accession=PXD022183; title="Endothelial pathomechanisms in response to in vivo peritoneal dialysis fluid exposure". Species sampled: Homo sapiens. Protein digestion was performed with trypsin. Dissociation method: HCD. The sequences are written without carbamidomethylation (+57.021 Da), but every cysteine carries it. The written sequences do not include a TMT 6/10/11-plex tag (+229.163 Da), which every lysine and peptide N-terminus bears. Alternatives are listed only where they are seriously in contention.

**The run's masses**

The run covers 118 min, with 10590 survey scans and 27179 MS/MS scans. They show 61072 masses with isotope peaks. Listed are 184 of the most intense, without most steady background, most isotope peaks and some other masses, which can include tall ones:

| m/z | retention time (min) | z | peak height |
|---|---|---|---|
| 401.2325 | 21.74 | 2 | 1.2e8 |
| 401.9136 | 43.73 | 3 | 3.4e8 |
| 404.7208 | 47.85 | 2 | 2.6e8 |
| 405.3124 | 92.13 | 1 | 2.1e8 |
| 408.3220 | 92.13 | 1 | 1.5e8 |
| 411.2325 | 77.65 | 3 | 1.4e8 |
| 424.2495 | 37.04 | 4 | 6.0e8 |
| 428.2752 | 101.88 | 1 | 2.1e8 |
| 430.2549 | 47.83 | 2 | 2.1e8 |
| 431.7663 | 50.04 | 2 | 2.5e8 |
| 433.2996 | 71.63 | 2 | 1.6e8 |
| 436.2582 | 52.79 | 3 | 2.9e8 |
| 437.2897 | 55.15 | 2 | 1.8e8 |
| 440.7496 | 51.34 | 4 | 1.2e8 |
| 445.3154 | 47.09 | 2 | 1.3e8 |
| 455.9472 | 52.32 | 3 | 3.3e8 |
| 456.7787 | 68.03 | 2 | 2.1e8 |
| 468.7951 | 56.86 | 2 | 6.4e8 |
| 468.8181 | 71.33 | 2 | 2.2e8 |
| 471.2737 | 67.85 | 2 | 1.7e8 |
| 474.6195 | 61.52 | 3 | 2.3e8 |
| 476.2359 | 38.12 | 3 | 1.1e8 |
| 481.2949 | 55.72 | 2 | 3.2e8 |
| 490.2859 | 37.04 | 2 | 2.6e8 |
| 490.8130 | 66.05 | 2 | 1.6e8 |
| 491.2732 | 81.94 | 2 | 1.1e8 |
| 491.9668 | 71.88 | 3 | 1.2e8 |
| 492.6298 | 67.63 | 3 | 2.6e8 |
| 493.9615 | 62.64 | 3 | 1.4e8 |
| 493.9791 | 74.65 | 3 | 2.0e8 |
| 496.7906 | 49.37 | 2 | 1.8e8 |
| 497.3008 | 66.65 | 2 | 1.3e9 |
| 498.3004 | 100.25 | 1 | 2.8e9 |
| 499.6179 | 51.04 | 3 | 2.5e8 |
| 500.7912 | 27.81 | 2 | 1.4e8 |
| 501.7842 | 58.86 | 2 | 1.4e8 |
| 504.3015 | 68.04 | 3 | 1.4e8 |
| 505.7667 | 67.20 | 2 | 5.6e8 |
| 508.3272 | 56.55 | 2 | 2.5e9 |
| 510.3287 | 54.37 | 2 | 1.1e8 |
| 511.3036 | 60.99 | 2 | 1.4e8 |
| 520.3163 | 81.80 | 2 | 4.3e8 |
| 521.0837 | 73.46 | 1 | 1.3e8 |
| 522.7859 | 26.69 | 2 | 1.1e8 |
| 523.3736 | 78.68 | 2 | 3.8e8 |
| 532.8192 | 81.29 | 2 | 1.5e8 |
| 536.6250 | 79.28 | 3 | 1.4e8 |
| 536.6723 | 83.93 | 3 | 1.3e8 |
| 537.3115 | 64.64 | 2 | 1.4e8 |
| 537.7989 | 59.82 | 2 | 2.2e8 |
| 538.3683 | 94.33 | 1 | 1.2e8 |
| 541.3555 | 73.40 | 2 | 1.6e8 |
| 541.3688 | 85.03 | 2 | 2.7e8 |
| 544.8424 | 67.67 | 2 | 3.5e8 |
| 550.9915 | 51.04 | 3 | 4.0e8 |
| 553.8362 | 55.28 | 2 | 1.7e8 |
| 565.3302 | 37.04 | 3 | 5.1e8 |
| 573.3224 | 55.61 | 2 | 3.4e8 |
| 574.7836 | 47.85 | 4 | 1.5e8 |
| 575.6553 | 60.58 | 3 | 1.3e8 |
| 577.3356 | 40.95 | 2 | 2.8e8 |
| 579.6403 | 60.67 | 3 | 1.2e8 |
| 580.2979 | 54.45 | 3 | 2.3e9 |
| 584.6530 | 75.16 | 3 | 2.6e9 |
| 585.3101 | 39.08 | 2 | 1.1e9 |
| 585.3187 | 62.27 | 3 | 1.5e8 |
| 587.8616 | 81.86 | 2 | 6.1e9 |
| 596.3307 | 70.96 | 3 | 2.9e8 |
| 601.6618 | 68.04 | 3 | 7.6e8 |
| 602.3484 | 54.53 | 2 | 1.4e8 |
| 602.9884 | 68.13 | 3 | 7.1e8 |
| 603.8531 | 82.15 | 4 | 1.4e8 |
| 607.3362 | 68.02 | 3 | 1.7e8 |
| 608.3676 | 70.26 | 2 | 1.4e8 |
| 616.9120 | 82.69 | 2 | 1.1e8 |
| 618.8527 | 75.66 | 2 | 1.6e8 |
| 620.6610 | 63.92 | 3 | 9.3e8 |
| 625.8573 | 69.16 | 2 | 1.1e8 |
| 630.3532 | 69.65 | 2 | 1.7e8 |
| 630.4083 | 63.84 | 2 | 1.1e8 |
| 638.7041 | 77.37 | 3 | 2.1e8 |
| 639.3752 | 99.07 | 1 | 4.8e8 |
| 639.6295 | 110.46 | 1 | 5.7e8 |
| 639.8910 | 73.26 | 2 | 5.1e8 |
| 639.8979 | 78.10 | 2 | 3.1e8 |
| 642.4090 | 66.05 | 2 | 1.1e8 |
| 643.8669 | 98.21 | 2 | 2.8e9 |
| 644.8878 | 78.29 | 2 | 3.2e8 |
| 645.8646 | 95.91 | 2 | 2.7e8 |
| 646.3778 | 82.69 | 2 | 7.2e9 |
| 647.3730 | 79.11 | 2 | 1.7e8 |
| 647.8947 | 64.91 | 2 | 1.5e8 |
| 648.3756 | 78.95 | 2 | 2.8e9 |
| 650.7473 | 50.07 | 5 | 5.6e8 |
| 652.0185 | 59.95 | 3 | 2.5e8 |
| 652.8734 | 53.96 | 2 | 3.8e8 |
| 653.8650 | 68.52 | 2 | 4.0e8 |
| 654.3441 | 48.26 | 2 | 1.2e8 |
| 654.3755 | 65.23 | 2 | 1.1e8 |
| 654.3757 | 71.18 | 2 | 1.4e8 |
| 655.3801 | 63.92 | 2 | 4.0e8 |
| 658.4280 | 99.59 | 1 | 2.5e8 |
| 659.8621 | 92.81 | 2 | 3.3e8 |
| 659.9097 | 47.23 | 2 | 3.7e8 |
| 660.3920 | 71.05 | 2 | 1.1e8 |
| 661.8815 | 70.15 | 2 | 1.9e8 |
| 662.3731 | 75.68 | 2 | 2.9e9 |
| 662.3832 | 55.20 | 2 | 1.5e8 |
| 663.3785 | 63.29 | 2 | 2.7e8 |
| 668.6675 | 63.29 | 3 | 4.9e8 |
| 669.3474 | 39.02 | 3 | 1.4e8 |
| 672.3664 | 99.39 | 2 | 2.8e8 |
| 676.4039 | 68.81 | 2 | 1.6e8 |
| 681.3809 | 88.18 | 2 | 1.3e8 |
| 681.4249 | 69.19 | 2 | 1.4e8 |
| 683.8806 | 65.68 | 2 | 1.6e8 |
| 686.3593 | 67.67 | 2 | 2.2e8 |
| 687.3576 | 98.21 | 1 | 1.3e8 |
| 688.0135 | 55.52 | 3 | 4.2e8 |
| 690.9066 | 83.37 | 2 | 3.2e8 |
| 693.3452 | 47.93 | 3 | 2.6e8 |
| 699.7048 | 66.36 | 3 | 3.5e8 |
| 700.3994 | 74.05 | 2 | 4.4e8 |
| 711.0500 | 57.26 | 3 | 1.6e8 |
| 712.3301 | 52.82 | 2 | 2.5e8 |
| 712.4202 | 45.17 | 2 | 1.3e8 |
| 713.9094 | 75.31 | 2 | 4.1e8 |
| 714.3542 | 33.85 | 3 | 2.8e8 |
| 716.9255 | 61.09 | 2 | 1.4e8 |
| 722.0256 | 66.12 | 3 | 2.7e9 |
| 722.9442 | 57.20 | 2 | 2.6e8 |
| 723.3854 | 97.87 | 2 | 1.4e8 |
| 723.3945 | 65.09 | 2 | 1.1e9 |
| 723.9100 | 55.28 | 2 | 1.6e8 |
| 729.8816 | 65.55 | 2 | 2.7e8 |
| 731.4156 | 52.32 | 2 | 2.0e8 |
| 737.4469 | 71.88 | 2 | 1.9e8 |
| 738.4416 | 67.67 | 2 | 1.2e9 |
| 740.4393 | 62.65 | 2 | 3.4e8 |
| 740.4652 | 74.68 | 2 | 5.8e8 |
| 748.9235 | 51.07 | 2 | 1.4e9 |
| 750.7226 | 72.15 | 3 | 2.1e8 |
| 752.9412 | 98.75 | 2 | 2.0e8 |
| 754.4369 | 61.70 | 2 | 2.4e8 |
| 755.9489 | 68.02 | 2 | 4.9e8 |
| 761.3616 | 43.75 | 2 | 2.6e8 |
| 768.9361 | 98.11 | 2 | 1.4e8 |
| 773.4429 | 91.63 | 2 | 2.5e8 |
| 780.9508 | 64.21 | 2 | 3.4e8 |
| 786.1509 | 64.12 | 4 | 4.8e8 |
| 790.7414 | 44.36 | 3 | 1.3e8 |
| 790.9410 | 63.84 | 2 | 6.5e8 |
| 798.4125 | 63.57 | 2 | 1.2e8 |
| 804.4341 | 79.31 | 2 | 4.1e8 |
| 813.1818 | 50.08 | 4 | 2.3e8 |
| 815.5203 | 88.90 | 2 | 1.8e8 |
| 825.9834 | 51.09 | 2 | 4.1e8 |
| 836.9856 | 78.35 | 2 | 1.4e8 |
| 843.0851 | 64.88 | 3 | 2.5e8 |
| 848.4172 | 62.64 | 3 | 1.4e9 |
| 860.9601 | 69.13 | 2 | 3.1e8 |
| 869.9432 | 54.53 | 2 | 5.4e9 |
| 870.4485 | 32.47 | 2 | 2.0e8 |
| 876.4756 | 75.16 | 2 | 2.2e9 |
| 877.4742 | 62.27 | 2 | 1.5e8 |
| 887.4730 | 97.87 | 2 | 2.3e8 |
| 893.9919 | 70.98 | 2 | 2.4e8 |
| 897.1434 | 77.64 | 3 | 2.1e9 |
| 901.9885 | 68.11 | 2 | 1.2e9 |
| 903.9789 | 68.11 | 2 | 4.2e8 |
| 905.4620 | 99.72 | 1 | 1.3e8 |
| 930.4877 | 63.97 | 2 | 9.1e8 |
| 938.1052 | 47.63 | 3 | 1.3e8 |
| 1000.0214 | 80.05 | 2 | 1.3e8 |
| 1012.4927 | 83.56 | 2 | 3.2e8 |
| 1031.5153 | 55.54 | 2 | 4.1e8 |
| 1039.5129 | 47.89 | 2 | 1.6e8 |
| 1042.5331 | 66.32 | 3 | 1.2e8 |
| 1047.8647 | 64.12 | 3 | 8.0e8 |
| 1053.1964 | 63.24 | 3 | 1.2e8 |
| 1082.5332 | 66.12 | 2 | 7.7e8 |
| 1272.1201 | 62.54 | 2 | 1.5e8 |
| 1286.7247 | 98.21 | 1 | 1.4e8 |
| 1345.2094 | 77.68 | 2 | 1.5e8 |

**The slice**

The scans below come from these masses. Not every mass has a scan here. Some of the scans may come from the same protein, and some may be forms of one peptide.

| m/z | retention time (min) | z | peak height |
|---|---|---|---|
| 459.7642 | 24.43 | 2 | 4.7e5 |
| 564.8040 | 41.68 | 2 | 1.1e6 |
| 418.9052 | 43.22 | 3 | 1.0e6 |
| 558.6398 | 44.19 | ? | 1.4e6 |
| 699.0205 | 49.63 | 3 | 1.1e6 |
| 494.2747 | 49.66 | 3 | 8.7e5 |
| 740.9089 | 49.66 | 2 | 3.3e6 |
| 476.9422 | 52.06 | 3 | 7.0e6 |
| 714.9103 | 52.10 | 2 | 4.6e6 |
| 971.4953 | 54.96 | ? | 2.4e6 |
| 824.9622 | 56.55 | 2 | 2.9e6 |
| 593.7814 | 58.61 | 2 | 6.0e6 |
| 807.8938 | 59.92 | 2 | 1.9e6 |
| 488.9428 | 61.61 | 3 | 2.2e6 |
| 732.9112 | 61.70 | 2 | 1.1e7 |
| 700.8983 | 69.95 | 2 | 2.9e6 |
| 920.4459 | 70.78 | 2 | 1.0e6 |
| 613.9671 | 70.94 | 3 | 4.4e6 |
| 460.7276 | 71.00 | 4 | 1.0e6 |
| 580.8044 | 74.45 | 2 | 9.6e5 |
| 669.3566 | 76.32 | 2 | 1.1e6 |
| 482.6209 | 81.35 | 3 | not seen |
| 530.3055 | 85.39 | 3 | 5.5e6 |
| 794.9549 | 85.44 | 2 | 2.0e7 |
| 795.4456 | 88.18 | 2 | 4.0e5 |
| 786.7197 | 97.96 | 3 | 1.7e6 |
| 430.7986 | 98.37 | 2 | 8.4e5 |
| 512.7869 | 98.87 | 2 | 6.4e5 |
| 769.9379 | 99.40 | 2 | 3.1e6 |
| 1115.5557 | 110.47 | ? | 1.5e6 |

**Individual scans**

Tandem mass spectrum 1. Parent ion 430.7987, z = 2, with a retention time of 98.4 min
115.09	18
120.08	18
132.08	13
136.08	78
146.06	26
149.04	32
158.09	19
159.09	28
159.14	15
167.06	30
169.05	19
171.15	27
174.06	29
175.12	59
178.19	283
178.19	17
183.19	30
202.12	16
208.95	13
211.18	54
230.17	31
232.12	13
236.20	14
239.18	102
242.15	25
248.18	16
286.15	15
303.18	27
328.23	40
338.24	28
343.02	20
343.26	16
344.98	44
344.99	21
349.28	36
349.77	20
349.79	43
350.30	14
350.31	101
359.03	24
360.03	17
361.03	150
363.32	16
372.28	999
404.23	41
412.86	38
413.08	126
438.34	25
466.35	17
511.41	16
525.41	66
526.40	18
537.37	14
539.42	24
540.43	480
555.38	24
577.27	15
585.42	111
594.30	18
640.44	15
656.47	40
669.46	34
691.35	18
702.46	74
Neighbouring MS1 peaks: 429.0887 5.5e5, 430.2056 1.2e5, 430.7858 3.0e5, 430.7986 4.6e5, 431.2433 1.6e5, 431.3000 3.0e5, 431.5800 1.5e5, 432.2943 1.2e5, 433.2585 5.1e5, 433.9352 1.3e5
Assigned peaks: no assignments
Proposed peptide: not identified

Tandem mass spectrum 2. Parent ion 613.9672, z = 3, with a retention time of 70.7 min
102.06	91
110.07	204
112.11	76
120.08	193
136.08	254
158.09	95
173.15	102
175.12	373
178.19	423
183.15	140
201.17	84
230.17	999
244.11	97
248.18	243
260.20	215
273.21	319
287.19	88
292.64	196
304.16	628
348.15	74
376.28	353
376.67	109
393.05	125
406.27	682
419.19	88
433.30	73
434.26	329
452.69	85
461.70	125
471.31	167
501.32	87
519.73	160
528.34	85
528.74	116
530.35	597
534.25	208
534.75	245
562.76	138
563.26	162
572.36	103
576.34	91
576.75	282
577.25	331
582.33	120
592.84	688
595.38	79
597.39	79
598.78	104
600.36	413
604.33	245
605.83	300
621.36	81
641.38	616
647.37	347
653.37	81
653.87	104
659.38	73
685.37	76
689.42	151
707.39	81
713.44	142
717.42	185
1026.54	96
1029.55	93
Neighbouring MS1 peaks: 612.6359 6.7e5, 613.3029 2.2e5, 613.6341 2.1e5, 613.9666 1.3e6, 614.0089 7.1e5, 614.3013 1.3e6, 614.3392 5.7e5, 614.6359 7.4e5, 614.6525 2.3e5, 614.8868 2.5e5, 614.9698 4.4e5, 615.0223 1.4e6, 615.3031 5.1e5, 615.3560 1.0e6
Assigned peaks:
230.17  intact tag
304.16  y2
600.36  b3
175.12  y1
136.08  imm. Y
471.31  b2
713.44  b4
572.36  a3
158.09  y1-NH3
102.06  imm. E
419.19  y3
Proposed peptide: LQELEGTYEEN[+0.9840]ER (99%)
Source protein: Laminin subunit beta-2 (LAMB2, P55268)

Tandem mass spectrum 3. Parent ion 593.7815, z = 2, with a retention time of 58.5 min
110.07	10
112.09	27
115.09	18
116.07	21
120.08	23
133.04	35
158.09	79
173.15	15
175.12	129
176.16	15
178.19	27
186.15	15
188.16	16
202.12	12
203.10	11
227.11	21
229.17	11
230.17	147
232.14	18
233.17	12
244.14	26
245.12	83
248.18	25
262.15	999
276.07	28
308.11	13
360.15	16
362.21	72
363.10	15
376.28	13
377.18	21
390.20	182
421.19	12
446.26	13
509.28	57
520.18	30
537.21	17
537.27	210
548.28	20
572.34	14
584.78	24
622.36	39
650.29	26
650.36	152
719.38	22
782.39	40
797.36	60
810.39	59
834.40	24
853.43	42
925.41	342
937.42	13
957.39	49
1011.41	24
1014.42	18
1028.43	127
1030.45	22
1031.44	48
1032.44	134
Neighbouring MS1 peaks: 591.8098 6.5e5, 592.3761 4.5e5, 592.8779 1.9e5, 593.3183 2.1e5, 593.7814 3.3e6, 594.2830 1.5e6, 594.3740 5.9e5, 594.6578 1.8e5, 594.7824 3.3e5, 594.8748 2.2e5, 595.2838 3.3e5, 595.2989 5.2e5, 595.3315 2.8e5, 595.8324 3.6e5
Assigned peaks:
262.15  y2
925.41  b5
537.27  b2
390.20  b1
650.36  b3
230.17  intact tag
175.12  y1
245.12  y2-NH3
158.09  y1-NH3
362.21  a1
797.36  y6
810.39  b4
509.28  a2
782.39  a4
622.36  a3
133.04  imm. C(cam)
520.18  y4-NH3
276.07  int CD
112.09  imm. R-NH3
244.14  y2-H2O
650.29  y5
584.78  precursor-H2O²⁺
120.08  imm. F
377.18  y3
537.21  y4
360.15  y3-NH3
363.10  int CDS
421.19  int FLC
Proposed peptide: CFLCDSR (85%) or CFICDSR (10%)
Source protein: Laminin subunit beta-2 (LAMB2, P55268) (or a close relative)

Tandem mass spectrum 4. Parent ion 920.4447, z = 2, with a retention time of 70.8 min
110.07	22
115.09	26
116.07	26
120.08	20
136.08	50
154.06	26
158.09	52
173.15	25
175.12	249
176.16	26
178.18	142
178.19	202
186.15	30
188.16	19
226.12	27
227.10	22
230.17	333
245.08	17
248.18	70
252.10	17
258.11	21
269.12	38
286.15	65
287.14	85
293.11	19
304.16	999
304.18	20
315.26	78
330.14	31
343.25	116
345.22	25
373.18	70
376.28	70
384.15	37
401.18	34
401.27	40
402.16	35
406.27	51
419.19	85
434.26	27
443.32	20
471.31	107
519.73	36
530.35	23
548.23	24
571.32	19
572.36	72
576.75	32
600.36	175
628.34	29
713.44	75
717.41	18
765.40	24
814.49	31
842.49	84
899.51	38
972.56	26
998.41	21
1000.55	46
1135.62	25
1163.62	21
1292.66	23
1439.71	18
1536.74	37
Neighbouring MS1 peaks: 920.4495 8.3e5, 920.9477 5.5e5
Same neutral mass as scan 2, at another charge and at about the same time. The peaks in common include that scan's b2, b3, b4, y1, y2 and y3.
Assigned peaks:
304.16  y2
230.17  intact tag
175.12  y1
600.36  b3
343.25  b1
471.31  b2
419.19  y3
287.14  y2-NH3
842.49  b5
315.26  a1
713.44  b4
572.36  a3
286.15  y2-H2O
158.09  y1-NH3
136.08  imm. Y
1000.55  b7
899.51  b6
1536.74  b11
402.16  y3-NH3
401.18  y3-H2O
814.49  a5
972.56  a7
1135.62  a8
548.23  y4
1292.66  b9
1163.62  b8
998.41  y8
258.11  int QE
443.32  a2
293.11  int YE
245.08  int EN[+0.9840]
Proposed peptide: LQELEGTYEEN[+0.9840]ER (99%)
Source protein: Laminin subunit beta-2 (LAMB2, P55268)

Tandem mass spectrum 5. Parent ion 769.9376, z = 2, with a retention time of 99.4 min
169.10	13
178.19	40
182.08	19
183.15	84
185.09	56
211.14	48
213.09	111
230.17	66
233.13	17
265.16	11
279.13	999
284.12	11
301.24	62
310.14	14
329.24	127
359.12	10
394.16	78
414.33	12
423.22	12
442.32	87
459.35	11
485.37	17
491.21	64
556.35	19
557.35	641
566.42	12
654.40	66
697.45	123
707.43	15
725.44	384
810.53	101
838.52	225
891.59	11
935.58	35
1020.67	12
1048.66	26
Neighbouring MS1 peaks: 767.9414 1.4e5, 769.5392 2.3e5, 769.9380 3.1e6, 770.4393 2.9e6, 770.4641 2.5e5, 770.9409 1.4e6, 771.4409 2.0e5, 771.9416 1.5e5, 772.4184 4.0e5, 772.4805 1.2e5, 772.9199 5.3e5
Assigned peaks:
279.13  y2
557.35  b3
725.44  b5
838.52  b6
329.24  b1
697.45  a5
213.09  int DP
810.53  a6
442.32  b2
183.15  int IP-CO
394.16  y3
654.40  b4
230.17  intact tag
491.21  y4
301.24  a1
185.09  int DP-CO
211.14  int IP
935.58  b7
1048.66  b8
182.08  y1
707.43  b5-H2O
310.14  int PDP
169.10  int PA
423.22  int PIPD
414.33  a2
1020.67  a8
284.12  int DPA
Proposed peptide: VLDPAIPIPDPY (99%)
Source protein: Laminin subunit beta-2 (LAMB2, P55268)

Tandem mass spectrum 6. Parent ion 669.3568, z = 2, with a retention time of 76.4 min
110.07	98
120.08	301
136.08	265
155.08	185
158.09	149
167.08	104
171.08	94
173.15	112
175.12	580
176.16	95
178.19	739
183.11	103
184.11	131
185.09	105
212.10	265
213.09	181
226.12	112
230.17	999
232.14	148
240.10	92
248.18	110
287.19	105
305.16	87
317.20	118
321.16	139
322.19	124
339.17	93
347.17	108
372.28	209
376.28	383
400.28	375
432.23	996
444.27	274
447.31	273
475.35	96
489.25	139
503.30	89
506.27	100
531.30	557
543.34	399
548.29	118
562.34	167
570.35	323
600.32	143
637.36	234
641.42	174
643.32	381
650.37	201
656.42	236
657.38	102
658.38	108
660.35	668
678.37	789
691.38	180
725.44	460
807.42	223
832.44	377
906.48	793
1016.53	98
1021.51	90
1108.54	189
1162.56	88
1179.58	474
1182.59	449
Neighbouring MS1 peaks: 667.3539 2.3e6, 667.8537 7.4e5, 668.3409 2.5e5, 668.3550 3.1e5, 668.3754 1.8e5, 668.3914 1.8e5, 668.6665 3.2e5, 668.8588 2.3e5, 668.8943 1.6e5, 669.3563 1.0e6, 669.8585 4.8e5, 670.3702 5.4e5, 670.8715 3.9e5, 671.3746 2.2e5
Assigned peaks:
230.17  intact tag
432.23  b2
906.48  y8
678.37  b4
660.35  y6
175.12  y1
531.30  b3
643.32  y6-NH3
832.44  b6
120.08  imm. F
807.42  y7
650.37  a4
158.09  y1-NH3
489.25  y4-NH3
322.19  y2
317.20  b1
506.27  y4
1016.53  b8
339.17  int PGPS
1021.51  y9
503.30  a3
305.16  y2-NH3
Proposed peptide: SDVFPGPSFR (99%)
Source protein: SURP and G-patch domain-containing protein 2 (SUGP2, Q8IX01)

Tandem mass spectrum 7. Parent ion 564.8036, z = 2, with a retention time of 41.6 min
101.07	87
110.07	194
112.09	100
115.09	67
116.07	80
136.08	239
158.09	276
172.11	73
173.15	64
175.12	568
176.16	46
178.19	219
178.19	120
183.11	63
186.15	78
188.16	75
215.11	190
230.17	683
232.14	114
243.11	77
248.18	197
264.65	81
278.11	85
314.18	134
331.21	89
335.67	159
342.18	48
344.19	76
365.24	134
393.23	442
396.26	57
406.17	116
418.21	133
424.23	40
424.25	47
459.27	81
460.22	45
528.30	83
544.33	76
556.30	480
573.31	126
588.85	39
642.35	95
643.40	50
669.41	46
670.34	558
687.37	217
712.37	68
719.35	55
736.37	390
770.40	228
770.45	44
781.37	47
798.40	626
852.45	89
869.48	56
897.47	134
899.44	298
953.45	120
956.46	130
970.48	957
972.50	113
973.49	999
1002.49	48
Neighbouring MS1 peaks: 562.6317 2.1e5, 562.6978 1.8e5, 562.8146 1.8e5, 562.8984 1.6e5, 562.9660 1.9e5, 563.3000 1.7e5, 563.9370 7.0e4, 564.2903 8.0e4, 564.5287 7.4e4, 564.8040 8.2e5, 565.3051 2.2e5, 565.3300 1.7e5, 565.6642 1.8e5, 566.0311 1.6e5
Assigned peaks:
230.17  intact tag
798.40  b4
175.12  y1
670.34  b3
556.30  b2
393.23  b1
736.37  y6
158.09  y1-NH3
136.08  imm. Y
770.40  a4
215.11  y2-NH3
314.18  y3-NH3
365.24  a1
897.47  b5
573.31  y5
406.17  int YNQ
232.14  y2
112.09  imm. R-NH3
642.35  a3
331.21  y3
101.07  imm. Q
278.11  int YN
528.30  a2
459.27  y4
243.11  int NQ
869.48  a5
719.35  y6-NH3
342.18  int NQV
781.37  b4-NH3
Proposed peptide: YYNQVGR (99%)
Source protein: Ferrochelatase, mitochondrial (FECH, P22830)

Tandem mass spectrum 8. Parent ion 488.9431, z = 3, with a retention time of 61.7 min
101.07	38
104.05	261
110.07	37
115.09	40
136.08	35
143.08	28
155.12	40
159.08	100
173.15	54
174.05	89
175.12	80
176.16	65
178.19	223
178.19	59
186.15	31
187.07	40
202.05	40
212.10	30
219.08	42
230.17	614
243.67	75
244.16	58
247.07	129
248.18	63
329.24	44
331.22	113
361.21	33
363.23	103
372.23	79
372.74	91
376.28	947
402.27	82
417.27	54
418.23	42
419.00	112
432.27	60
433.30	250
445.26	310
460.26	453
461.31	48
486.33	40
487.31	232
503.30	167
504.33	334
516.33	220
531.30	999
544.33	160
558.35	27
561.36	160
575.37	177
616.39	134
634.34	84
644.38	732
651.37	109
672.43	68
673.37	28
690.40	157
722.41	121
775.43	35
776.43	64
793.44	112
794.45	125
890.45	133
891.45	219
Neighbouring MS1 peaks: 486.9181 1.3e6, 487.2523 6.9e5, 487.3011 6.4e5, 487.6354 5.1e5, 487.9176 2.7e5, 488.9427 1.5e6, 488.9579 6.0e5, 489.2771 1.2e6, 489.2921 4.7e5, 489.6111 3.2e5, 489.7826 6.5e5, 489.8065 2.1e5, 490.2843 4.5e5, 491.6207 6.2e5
Assigned peaks:
531.30  b3
376.28  y1
644.38  b4
230.17  intact tag
460.26  b2
504.33  y2
104.05  imm. M
487.31  y2-NH3
575.37  y3
503.30  a3
690.40  y4
616.39  a4
890.45  b6
247.07  int MD
331.22  b1
159.08  int DA-CO
432.27  a2
244.16  y2-NH3²⁺
219.08  int MD-CO
187.07  int DA
486.33  y2-H2O
101.07  imm. Q
775.43  b5
673.37  y4-NH3
558.35  y3-NH3
Proposed peptide: TEALMDAQK (99%)
Source protein: Laminin subunit beta-2 (LAMB2, P55268)

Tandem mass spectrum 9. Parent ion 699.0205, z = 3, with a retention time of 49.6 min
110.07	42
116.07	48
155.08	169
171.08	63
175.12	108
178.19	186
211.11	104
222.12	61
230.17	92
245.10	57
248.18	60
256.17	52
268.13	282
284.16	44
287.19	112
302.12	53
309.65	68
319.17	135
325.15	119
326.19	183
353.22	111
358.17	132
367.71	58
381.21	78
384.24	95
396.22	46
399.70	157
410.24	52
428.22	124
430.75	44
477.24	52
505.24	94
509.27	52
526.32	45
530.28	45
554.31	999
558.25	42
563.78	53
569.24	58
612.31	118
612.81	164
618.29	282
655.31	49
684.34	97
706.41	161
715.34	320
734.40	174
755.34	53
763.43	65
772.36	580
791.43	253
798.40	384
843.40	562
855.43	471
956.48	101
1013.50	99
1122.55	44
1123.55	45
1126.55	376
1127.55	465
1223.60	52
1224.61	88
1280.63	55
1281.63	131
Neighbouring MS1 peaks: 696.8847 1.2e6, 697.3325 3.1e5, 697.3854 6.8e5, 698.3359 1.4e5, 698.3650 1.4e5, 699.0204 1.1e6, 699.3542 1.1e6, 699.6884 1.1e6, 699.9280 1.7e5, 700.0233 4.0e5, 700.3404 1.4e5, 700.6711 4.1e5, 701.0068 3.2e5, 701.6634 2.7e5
Assigned peaks: no assignments
Proposed peptide: unknown

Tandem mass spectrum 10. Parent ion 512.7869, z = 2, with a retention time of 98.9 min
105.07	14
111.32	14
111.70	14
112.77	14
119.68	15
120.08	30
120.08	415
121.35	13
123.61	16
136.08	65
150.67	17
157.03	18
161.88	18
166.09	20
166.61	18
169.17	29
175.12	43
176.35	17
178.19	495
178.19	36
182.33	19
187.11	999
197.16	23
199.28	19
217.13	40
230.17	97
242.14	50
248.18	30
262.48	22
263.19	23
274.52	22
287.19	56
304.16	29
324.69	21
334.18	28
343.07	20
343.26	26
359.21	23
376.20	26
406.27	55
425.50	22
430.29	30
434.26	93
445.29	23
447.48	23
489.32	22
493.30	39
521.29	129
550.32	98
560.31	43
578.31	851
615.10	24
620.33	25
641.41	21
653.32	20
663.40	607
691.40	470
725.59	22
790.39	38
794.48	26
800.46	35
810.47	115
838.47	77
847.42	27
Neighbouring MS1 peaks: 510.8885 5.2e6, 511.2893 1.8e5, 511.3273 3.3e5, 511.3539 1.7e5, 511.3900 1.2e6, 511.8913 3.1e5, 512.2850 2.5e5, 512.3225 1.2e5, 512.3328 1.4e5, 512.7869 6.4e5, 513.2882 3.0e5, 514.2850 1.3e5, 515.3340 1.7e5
Assigned peaks:
187.11  y2
578.31  b4
663.40  a5
691.40  b5
120.08  imm. F
521.29  b3
810.47  a6
550.32  a4
230.17  intact tag
434.26  b2
838.47  b6
287.19  b1
406.27  a2
560.31  b4-H2O
493.30  a3
334.18  y3
Proposed peptide: GFSGIFPA (98%)
Source protein: Laminin subunit beta-2 (LAMB2, P55268)

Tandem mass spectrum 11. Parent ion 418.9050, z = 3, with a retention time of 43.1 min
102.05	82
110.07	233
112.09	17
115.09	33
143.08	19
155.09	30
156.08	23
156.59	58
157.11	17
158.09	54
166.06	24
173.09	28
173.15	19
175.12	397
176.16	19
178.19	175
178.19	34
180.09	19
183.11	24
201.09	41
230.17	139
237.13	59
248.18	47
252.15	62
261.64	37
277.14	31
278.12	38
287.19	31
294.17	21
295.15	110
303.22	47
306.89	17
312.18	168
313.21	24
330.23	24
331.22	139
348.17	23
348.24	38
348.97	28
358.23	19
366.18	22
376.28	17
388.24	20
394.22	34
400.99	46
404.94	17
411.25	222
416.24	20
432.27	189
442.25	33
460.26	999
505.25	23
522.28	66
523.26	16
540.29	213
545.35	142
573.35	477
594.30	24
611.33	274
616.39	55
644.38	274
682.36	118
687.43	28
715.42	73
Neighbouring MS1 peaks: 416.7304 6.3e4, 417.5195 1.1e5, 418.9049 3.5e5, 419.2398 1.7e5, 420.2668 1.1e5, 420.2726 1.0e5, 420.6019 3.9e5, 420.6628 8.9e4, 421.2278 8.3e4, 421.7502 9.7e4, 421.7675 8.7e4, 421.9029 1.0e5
Assigned peaks:
460.26  b2
573.35  b3
175.12  y1
611.33  y5
644.38  b4
110.07  imm. H
411.25  y3
540.29  y4
432.27  a2
312.18  y2
545.35  a3
230.17  intact tag
331.22  b1
682.36  y6
295.15  y2-NH3
102.05  imm. E
715.42  b5
522.28  y4-H2O
237.13  int VH
156.59  y2²⁺
616.39  a4
158.09  y1-NH3
303.22  a1
201.09  int AE
261.64  y4-H2O²⁺
394.22  y3-NH3
442.25  b2-H2O
115.09  int AA-CO
173.09  int AE-CO
687.43  a5
594.30  y5-NH3
348.17  int EVH-H2O
366.18  int EVH
294.17  y2-H2O
143.08  int AA
112.09  imm. R-NH3
157.11  y1-H2O
523.26  y4-NH3
Proposed peptide: TELAAEVHR (99%)
Source protein: Nitric oxide synthase 3 (NOS3, P29474)

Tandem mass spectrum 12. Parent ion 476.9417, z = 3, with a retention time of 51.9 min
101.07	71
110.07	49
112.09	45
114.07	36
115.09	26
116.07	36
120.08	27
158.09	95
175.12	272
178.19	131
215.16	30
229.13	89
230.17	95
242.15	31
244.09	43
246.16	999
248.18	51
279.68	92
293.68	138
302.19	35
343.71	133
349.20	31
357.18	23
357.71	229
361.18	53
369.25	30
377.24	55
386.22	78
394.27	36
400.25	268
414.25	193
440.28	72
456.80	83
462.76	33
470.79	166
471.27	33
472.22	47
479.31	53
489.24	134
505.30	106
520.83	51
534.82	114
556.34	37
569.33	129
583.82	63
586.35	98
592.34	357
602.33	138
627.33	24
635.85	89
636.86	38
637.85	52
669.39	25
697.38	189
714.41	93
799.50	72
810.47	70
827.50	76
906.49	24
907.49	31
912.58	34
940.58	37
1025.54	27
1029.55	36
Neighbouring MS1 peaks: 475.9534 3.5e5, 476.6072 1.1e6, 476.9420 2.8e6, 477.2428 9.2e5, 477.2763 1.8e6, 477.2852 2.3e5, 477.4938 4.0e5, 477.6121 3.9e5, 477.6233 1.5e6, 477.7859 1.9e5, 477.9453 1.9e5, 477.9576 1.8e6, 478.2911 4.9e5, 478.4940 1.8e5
Assigned peaks:
246.16  y2
592.34  b8²⁺
175.12  y1
357.71  b4²⁺
414.25  b5²⁺
697.38  b4-NH3
470.79  b6²⁺
602.33  y5
293.68  b3²⁺
489.24  y4
569.33  b3-NH3
534.82  b7²⁺
586.35  b3
158.09  y1-NH3
230.17  intact tag
714.41  b4
229.13  y2-NH3
827.50  b5
799.50  a5
440.28  b2-NH3
101.07  imm. Q
810.47  b5-NH3
583.82  b8-NH3²⁺
361.18  y3
472.22  y4-NH3
112.09  imm. R-NH3
244.09  int QD
940.58  b6
912.58  a6
471.27  precursor-NH3³⁺
349.20  b4-NH3²⁺
242.15  int QL
1025.54  y9-H2O
357.18  int LQD
Proposed peptide: RAEQLLQDAR (99%)
Source protein: Laminin subunit beta-2 (LAMB2, P55268)

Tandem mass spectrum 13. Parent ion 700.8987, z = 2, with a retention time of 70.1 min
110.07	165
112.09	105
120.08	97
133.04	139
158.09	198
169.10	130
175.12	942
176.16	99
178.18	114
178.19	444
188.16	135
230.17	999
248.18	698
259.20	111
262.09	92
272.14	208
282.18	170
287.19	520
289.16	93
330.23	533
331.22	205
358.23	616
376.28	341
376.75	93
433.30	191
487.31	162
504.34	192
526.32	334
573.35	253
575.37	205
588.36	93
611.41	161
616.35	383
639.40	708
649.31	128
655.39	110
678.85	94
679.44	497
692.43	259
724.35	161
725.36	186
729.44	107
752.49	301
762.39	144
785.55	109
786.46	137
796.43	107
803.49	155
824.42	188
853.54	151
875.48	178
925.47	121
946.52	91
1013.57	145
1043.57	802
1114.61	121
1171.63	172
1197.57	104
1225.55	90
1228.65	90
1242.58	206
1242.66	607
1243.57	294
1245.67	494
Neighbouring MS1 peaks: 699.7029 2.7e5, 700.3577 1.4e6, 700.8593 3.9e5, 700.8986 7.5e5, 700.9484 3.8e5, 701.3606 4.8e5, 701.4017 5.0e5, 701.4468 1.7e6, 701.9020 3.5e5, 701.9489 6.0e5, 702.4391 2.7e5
Assigned peaks:
230.17  intact tag
175.12  y1
1043.57  y9
639.40  b5
358.23  b2
330.23  a2
287.19  b1
526.32  b4
752.49  b6
272.14  y2-NH3
158.09  y1-NH3
875.48  y7
282.18  int PAL
611.41  a5
853.54  b7
1013.57  b8
762.39  y6
133.04  imm. C(cam)
649.31  y5
1114.61  y10
259.20  a1
112.09  imm. R-NH3
289.16  y2
946.52  y8
Proposed peptide: GAPALLTCVNR (99%)
Source protein: Matrix remodeling-associated protein 8 (MXRA8, Q9BRK3)

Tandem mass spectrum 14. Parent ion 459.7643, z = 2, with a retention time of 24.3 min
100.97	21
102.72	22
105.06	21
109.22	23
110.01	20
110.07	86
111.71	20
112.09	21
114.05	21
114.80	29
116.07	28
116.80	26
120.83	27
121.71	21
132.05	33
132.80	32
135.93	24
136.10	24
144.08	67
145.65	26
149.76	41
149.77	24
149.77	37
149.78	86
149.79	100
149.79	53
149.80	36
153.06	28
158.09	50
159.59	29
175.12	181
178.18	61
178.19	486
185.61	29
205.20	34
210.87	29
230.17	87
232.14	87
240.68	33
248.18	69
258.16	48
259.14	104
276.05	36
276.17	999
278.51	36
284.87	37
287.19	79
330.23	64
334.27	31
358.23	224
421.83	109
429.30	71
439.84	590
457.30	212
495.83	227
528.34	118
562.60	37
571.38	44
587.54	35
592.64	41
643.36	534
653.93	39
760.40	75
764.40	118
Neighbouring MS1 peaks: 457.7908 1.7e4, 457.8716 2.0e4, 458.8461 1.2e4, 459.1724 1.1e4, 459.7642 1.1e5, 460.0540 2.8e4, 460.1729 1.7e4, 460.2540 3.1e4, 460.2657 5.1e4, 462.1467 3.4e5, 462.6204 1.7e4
Assigned peaks:
276.17  y2
643.36  b5
358.23  b2
457.30  b3
175.12  y1
528.34  b4
259.14  y2-NH3
230.17  intact tag
287.19  b1
429.30  a3
330.23  a2
158.09  y1-NH3
258.16  y2-H2O
Proposed peptide: GAVADTR (95%)
Source protein: Laminin subunit beta-2 (LAMB2, P55268)

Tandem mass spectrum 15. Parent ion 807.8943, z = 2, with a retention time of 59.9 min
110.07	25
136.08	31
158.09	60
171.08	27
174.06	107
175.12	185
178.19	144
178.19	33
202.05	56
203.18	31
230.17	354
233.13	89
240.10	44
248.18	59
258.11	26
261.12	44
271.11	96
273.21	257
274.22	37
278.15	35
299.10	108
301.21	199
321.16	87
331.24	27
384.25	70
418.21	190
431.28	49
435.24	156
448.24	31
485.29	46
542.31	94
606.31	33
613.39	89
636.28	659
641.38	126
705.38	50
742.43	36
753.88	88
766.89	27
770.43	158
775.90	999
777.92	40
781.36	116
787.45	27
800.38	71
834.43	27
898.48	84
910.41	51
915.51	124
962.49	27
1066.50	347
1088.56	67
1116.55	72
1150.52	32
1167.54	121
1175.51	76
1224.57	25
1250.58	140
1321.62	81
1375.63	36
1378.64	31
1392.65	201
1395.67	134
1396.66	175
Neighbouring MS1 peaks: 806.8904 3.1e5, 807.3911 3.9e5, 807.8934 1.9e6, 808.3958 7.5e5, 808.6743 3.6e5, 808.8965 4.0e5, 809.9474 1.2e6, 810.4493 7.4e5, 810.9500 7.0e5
Assigned peaks:
775.90  precursor-CH4SO²⁺
636.28  y4-NH3
230.17  intact tag
1066.50  y8
273.21  a1
301.21  b1
418.21  y3-NH3
175.12  y1
770.43  b6-CH4SO
435.24  y3
1250.58  y10-CH4SO
641.38  b5-CH4SO
1167.54  y9
781.36  y5
542.31  b4-CH4SO
321.16  y2-NH3
898.48  b7-CH4SO
1116.55  b8-CH4SO
384.25  b2-CH4SO
158.09  y1-NH3
910.41  y6
705.38  b5
485.29  b3-CH4SO
606.31  b4
1150.52  y9-NH3
136.08  imm. Y
448.24  b2
962.49  b7
834.43  b6
Proposed peptide: AM[+15.9949]TGVEQW[+31.9898]PYR (90%)
Source protein: T-complex protein 1 subunit gamma (CCT3, P49368)

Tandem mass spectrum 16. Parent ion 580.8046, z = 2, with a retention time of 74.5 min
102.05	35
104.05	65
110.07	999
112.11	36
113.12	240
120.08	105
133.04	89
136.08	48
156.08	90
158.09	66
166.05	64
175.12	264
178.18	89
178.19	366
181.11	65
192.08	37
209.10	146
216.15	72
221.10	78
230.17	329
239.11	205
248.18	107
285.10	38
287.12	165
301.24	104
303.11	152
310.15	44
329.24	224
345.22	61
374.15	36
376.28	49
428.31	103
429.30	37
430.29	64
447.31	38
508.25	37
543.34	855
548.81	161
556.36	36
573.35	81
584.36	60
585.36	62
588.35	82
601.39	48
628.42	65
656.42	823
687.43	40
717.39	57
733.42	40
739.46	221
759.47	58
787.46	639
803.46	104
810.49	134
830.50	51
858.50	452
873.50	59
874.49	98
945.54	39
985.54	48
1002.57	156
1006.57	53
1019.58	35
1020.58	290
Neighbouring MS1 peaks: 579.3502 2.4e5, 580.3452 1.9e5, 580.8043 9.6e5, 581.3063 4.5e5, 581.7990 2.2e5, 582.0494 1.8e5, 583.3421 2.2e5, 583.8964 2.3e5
Assigned peaks:
110.07  imm. H
543.34  b3
656.42  b4
787.46  b5
858.50  b6
230.17  intact tag
329.24  b1
239.11  y2-CH4SO
548.81  precursor-CH4SO²⁺
303.11  y2
209.10  int AH
301.24  a1
428.31  b2
181.11  int AH-CO
104.05  imm. M
628.42  a4
166.05  y1
759.47  a5
830.50  a6
310.15  y3-CH4SO
285.10  y2-H2O
374.15  y3
102.05  y1-CH4SO
Proposed peptide: VVDLMAHM[+15.9949] (95%)
Source protein: Glyceraldehyde-3-phosphate dehydrogenase (GAPDH, P04406)

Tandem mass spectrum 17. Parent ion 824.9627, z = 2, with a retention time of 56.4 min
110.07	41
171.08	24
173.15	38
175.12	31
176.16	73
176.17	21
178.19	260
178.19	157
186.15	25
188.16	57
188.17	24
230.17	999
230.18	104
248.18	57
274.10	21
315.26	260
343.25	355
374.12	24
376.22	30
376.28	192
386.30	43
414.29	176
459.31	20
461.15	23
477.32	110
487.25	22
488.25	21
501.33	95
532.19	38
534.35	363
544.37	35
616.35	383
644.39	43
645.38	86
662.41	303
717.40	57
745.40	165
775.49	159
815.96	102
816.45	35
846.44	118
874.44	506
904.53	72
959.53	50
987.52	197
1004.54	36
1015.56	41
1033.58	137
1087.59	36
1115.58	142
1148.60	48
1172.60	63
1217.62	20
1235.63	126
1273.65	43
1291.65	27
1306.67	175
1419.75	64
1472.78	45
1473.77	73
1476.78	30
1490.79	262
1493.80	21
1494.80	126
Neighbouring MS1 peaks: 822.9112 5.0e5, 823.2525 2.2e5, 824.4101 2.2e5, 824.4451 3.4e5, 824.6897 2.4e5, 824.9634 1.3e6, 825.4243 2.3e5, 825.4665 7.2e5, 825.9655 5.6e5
Assigned peaks:
230.17  intact tag
874.44  b6
616.35  b4
534.35  y3
343.25  b1
662.41  y4
315.26  a1
987.52  b7
376.28  y1
414.29  b2
1306.67  y10
745.40  b5
775.49  y5
1115.58  b8
1033.58  y7
1235.63  y9
846.44  a6
477.32  y2
815.96  precursor-H2O²⁺
501.33  b3
645.38  y4-NH3
904.53  y6
1172.60  b9
717.40  a5
959.53  a7
1148.60  y8
644.39  y4-H2O
386.30  a2
1273.65  b10
1015.56  y7-H2O
1087.59  a8
816.45  precursor-NH3²⁺
374.12  int DEE
461.15  int SDEE
274.10  int ASD
459.31  y2-H2O
1217.62  y9-H2O
Proposed peptide: IASDEEIQGTK (99%)
Source protein: Palladin (PALLD, Q8WX93)

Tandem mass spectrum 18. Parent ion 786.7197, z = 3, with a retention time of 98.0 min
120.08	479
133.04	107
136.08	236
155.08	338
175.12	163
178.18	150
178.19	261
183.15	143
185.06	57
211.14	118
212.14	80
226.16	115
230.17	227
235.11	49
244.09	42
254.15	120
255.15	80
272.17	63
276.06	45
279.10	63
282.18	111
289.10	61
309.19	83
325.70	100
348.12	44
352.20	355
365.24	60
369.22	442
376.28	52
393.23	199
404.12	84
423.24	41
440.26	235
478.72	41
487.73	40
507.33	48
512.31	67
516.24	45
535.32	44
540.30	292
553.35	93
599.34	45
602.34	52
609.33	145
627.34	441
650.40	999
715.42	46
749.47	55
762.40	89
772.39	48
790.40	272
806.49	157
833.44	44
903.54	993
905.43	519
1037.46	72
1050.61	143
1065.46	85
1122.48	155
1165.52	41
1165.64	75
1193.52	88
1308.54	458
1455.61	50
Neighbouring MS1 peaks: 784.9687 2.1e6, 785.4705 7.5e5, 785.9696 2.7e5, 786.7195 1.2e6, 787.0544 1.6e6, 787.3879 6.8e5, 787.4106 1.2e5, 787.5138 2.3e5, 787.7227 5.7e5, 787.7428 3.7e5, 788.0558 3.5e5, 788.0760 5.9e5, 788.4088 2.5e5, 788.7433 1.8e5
Assigned peaks:
650.40  y6
903.54  y9
905.43  b5
120.08  imm. F
1308.54  b9
369.22  y3
627.34  b3
352.20  y3-NH3
155.08  int PG
540.30  b2
790.40  b4
136.08  imm. Y
440.26  y4
230.17  intact tag
393.23  b1
175.12  y1
806.49  y8
1122.48  b7
609.33  b3-H2O
1050.61  y10
183.15  int PL-CO
254.15  int PGV
211.14  int PL
282.18  int PLA
133.04  imm. C(cam)
325.70  y6²⁺
553.35  y5
762.40  a4
1193.52  b8
1065.46  b6
404.12  int DCGA
255.15  y2-NH3
1165.64  y11
1037.46  a6
512.31  a2
279.10  int YD
272.17  y2
289.10  int CGA
365.24  a1
749.47  y7
1455.61  b10
235.11  int FS
772.39  b4-H2O
599.34  a3
276.06  int DC
535.32  int PGVPLA
244.09  int GAD
423.24  y4-NH3
1165.52  a8
Proposed peptide: YFSYDCGADFPGVPLAPPR (99%)
Source protein: Laminin subunit beta-2 (LAMB2, P55268)

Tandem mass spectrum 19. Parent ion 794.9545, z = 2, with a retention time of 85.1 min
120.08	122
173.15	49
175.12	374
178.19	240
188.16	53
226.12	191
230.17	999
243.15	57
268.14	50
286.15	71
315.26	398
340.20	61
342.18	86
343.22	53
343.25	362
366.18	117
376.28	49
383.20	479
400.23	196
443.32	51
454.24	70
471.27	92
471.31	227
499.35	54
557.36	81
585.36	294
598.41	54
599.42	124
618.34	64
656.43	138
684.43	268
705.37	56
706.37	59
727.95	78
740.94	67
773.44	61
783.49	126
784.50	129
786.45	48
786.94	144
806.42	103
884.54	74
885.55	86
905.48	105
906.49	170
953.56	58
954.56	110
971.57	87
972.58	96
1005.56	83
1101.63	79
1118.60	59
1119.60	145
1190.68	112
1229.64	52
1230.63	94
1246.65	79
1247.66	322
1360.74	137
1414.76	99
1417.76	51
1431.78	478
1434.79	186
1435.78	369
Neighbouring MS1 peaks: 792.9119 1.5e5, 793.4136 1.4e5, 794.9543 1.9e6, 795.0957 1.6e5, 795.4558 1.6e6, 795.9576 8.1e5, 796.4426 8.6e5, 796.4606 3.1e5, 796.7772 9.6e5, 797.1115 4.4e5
Assigned peaks:
230.17  intact tag
383.20  y3-NH3
315.26  a1
175.12  y1
343.25  b1
585.36  b3
684.43  b4
471.31  b2
400.23  y3
226.12  int PQ
656.43  a4
783.49  b5
120.08  imm. F
905.48  y8
806.42  y7
972.58  b7 13C
471.27  y4
971.57  b7
342.18  int QNV
557.36  a3
1246.65  y11
884.54  b6
286.15  y2-NH3
454.24  y4-NH3
618.34  y5
1118.60  y10
953.56  b7-H2O
705.37  y6
443.32  a2
Proposed peptide: IQNVVTSFAPQR (99%)
Source protein: Laminin subunit beta-2 (LAMB2, P55268)

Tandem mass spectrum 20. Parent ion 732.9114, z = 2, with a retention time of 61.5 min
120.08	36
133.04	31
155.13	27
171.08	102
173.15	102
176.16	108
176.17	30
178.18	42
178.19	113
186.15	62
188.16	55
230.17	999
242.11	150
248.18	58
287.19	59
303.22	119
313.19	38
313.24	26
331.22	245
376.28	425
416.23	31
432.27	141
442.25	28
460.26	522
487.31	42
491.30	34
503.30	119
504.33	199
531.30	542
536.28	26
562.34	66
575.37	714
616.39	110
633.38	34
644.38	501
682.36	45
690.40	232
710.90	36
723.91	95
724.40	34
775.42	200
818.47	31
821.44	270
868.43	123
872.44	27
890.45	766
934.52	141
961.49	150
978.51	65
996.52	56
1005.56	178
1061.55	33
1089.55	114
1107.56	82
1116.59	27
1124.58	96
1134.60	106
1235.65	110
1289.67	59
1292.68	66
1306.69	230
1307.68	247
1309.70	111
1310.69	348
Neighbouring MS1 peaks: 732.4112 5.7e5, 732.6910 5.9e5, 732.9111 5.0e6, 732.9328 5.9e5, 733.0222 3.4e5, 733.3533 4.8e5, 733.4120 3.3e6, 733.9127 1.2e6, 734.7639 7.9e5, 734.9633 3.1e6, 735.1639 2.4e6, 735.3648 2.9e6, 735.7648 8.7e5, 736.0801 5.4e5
Same neutral mass as scan 8, at another charge and at about the same time. The peaks in common include scan 8's b3, b4, b5, b6, y1, y2, y3 and y4.
Assigned peaks:
230.17  intact tag
890.45  b6
575.37  y3
531.30  b3
460.26  b2
644.38  b4
376.28  y1
821.44  y5
331.22  b1
690.40  y4
775.42  b5
504.33  y2
1005.56  y7
961.49  b7
432.27  a2
934.52  y6
503.30  a3
303.22  a1
1089.55  b8
616.39  a4
1134.60  y8
723.91  precursor-H2O²⁺
487.31  y2-NH3
724.40  precursor-NH3²⁺
1061.55  a8
442.25  b2-H2O
872.44  b6-H2O
1116.59  y8-H2O
Proposed peptide: TEALMDAQK (99%)
Source protein: Laminin subunit beta-2 (LAMB2, P55268)

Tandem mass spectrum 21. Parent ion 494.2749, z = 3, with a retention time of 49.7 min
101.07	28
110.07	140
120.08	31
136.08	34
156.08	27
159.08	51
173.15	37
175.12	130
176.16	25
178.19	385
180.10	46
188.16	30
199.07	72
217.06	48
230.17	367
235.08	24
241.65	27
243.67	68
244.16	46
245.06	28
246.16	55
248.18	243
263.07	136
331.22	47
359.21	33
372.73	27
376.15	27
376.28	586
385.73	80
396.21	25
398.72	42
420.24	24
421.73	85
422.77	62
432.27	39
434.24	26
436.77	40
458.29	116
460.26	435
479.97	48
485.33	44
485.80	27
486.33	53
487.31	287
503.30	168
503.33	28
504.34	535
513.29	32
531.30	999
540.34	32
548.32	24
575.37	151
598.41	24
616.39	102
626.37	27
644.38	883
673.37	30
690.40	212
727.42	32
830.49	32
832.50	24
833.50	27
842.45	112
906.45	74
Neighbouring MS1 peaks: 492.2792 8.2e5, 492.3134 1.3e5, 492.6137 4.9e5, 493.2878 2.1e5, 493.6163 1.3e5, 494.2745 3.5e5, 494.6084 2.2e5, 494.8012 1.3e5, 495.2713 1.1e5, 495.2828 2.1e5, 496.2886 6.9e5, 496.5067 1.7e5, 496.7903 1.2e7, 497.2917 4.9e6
Compared with scan 20, this peptide measures about 15.99 Da heavier. The peaks in common include that scan's b1, b2, b3, b4, y1, y2, y3 and y4. Moved by the same mass: that scan's b6 to 906.45.
Assigned peaks:
531.30  b3
644.38  b4
376.28  y1
504.34  y2
460.26  b2
230.17  intact tag
487.31  y2-NH3
690.40  y4
503.30  a3
575.37  y3
263.07  int M[+15.9949]D
842.45  b6-CH4SO
616.39  a4
906.45  b6
486.33  y2-H2O
331.22  b1
244.16  y2-NH3²⁺
432.27  a2
513.29  b3-H2O
727.42  b5-CH4SO
673.37  y4-NH3
101.07  imm. Q
626.37  b4-H2O
376.15  int LM[+15.9949]D
235.08  int M[+15.9949]D-CO
Proposed peptide: TEALM[+15.9949]DAQK (99%)
Source protein: Laminin subunit beta-2 (LAMB2, P55268)

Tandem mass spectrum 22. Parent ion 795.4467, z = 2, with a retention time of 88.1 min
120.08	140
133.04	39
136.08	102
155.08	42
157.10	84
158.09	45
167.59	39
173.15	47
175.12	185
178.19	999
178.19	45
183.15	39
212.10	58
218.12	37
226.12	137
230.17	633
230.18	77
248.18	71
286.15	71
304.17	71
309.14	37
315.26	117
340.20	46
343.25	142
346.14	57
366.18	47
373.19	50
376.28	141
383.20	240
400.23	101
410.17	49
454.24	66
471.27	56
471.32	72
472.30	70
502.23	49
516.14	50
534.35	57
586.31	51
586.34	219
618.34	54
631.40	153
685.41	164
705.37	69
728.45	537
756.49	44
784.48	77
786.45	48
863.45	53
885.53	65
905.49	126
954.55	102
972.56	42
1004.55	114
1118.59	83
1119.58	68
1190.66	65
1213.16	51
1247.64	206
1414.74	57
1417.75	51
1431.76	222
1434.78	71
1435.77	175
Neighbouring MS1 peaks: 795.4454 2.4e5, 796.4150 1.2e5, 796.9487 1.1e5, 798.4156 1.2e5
Relative to scan 19, this peptide measures about 0.98 Da heavier. Shared peaks include scan 19's b1, b2, y1, y3, y4, y5, y6 and y8. Moved by the same mass: that scan's b3 to 586.34, b4 to 685.41, b5 to 784.48, b6 to 885.53, b7 to 972.56.
Assigned peaks:
230.17  intact tag
383.20  y3-NH3
586.34  b3
1247.64  y11
175.12  y1
685.41  b4
343.25  b1
120.08  imm. F
905.49  y8
315.26  a1
1004.55  y9
954.55  b7-H2O
400.23  y3
784.48  b5
471.32  b2
286.15  y2-NH3
705.37  y6
1119.58  y10
454.24  y4-NH3
885.53  b6
1190.66  b9
471.27  y4
618.34  y5
786.45  precursor-H2O²⁺
158.09  y1-NH3
972.56  b7
Proposed peptide: IQN[+0.9840]VVTSFAPQR (75%) or IQ[+0.9840]NVVTSFAPQR (20%)
Source protein: Laminin subunit beta-2 (LAMB2, P55268)

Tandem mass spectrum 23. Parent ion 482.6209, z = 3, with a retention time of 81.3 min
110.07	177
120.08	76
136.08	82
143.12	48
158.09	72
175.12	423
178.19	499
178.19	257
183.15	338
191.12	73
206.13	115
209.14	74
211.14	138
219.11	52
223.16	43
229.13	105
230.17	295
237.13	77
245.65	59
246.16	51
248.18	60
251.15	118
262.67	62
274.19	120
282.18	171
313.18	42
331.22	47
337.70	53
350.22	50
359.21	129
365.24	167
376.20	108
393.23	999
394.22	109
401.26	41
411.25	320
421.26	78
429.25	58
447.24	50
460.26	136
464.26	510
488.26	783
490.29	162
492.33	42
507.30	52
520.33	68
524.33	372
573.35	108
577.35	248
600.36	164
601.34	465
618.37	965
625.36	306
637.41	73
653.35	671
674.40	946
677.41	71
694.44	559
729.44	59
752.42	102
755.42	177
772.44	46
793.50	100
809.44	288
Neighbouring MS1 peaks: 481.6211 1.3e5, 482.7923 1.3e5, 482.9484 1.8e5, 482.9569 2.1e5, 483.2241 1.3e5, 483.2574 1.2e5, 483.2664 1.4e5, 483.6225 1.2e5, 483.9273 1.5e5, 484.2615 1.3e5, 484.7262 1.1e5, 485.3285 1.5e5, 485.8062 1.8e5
Assigned peaks:
393.23  b1
653.35  b3
694.44  y6
175.12  y1
524.33  y4
411.25  y3
625.36  a3
230.17  intact tag
809.44  b5
110.07  imm. H
365.24  a1
490.29  b2
274.19  y2
251.15  int LH
206.13  y3²⁺
394.22  y3-NH3
752.42  b4
793.50  y7
136.08  imm. Y
421.26  int GILH
237.13  int HV
209.14  int HV-CO
637.41  y5
158.09  y1-NH3
677.41  y6-NH3
262.67  y4²⁺
507.30  y4-NH3
350.22  int LHV
223.16  int LH-CO
Proposed peptide: YPYVGILHVR (99%)
Source protein: LEM domain-containing protein 2 (LEMD2, Q8NC56)

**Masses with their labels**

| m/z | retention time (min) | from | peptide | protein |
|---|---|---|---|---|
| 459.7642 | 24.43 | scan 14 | GAVADTR | LAMB2 |
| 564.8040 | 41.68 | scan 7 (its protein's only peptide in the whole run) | YYNQVGR | FECH (rests on one peptide) |
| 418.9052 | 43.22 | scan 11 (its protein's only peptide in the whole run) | TELAAEVHR | NOS3 (rests on one peptide) |
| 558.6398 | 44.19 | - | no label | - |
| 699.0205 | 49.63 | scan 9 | no label | - |
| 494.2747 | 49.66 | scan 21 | TEALM[+15.9949]DAQK | LAMB2 |
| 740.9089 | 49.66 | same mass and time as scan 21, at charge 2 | TEALM[+15.9949]DAQK | LAMB2 |
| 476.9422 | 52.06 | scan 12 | RAEQLLQDAR | LAMB2 |
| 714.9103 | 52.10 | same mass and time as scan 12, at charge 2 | RAEQLLQDAR | LAMB2 |
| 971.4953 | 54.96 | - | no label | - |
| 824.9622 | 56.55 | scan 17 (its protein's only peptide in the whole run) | IASDEEIQGTK | PALLD (rests on one peptide) |
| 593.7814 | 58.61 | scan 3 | CFLCDSR | LAMB2 (or a close relative) |
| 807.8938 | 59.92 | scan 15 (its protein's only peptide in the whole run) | AM[+15.9949]TGVEQW[+31.9898]PYR | CCT3 (rests on one peptide) |
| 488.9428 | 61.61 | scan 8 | TEALMDAQK | LAMB2 |
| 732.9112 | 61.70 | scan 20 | TEALMDAQK | LAMB2 |
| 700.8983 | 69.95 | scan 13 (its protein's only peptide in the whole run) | GAPALLTCVNR | MXRA8 (rests on one peptide) |
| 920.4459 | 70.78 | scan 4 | LQELEGTYEEN[+0.9840]ER | LAMB2 |
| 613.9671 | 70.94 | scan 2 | LQELEGTYEEN[+0.9840]ER | LAMB2 |
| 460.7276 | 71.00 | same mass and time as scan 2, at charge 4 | LQELEGTYEEN[+0.9840]ER | LAMB2 |
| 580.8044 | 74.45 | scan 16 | VVDLMAHM[+15.9949] | GAPDH |
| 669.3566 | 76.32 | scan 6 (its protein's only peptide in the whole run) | SDVFPGPSFR | SUGP2 (rests on one peptide) |
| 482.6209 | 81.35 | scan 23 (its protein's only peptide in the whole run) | YPYVGILHVR | LEMD2 (rests on one peptide) |
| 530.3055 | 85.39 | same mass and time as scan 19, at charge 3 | IQNVVTSFAPQR | LAMB2 |
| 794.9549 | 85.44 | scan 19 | IQNVVTSFAPQR | LAMB2 |
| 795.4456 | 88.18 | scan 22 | IQN[+0.9840]VVTSFAPQR (site uncertain) | LAMB2 |
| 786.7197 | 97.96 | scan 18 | YFSYDCGADFPGVPLAPPR | LAMB2 |
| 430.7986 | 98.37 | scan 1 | no label | - |
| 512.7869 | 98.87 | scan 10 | GFSGIFPA | LAMB2 |
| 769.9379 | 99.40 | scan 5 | VLDPAIPIPDPY | LAMB2 |
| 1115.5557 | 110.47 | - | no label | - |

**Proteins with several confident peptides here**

- Scans 2, 3, 4, 5, 8, 10, 12, 14, 18, 19, 20, 21 and 22: 9 peptides of Laminin subunit beta-2 (LAMB2, P55268). These scans cover residues 88-94, 108-119, 177-195, 221-232, 1179-1186, 1368-1376, 1582-1591, 1627-1633 and 1752-1764 of its 1798 residues. 1 of the peptides could also come from a close relative.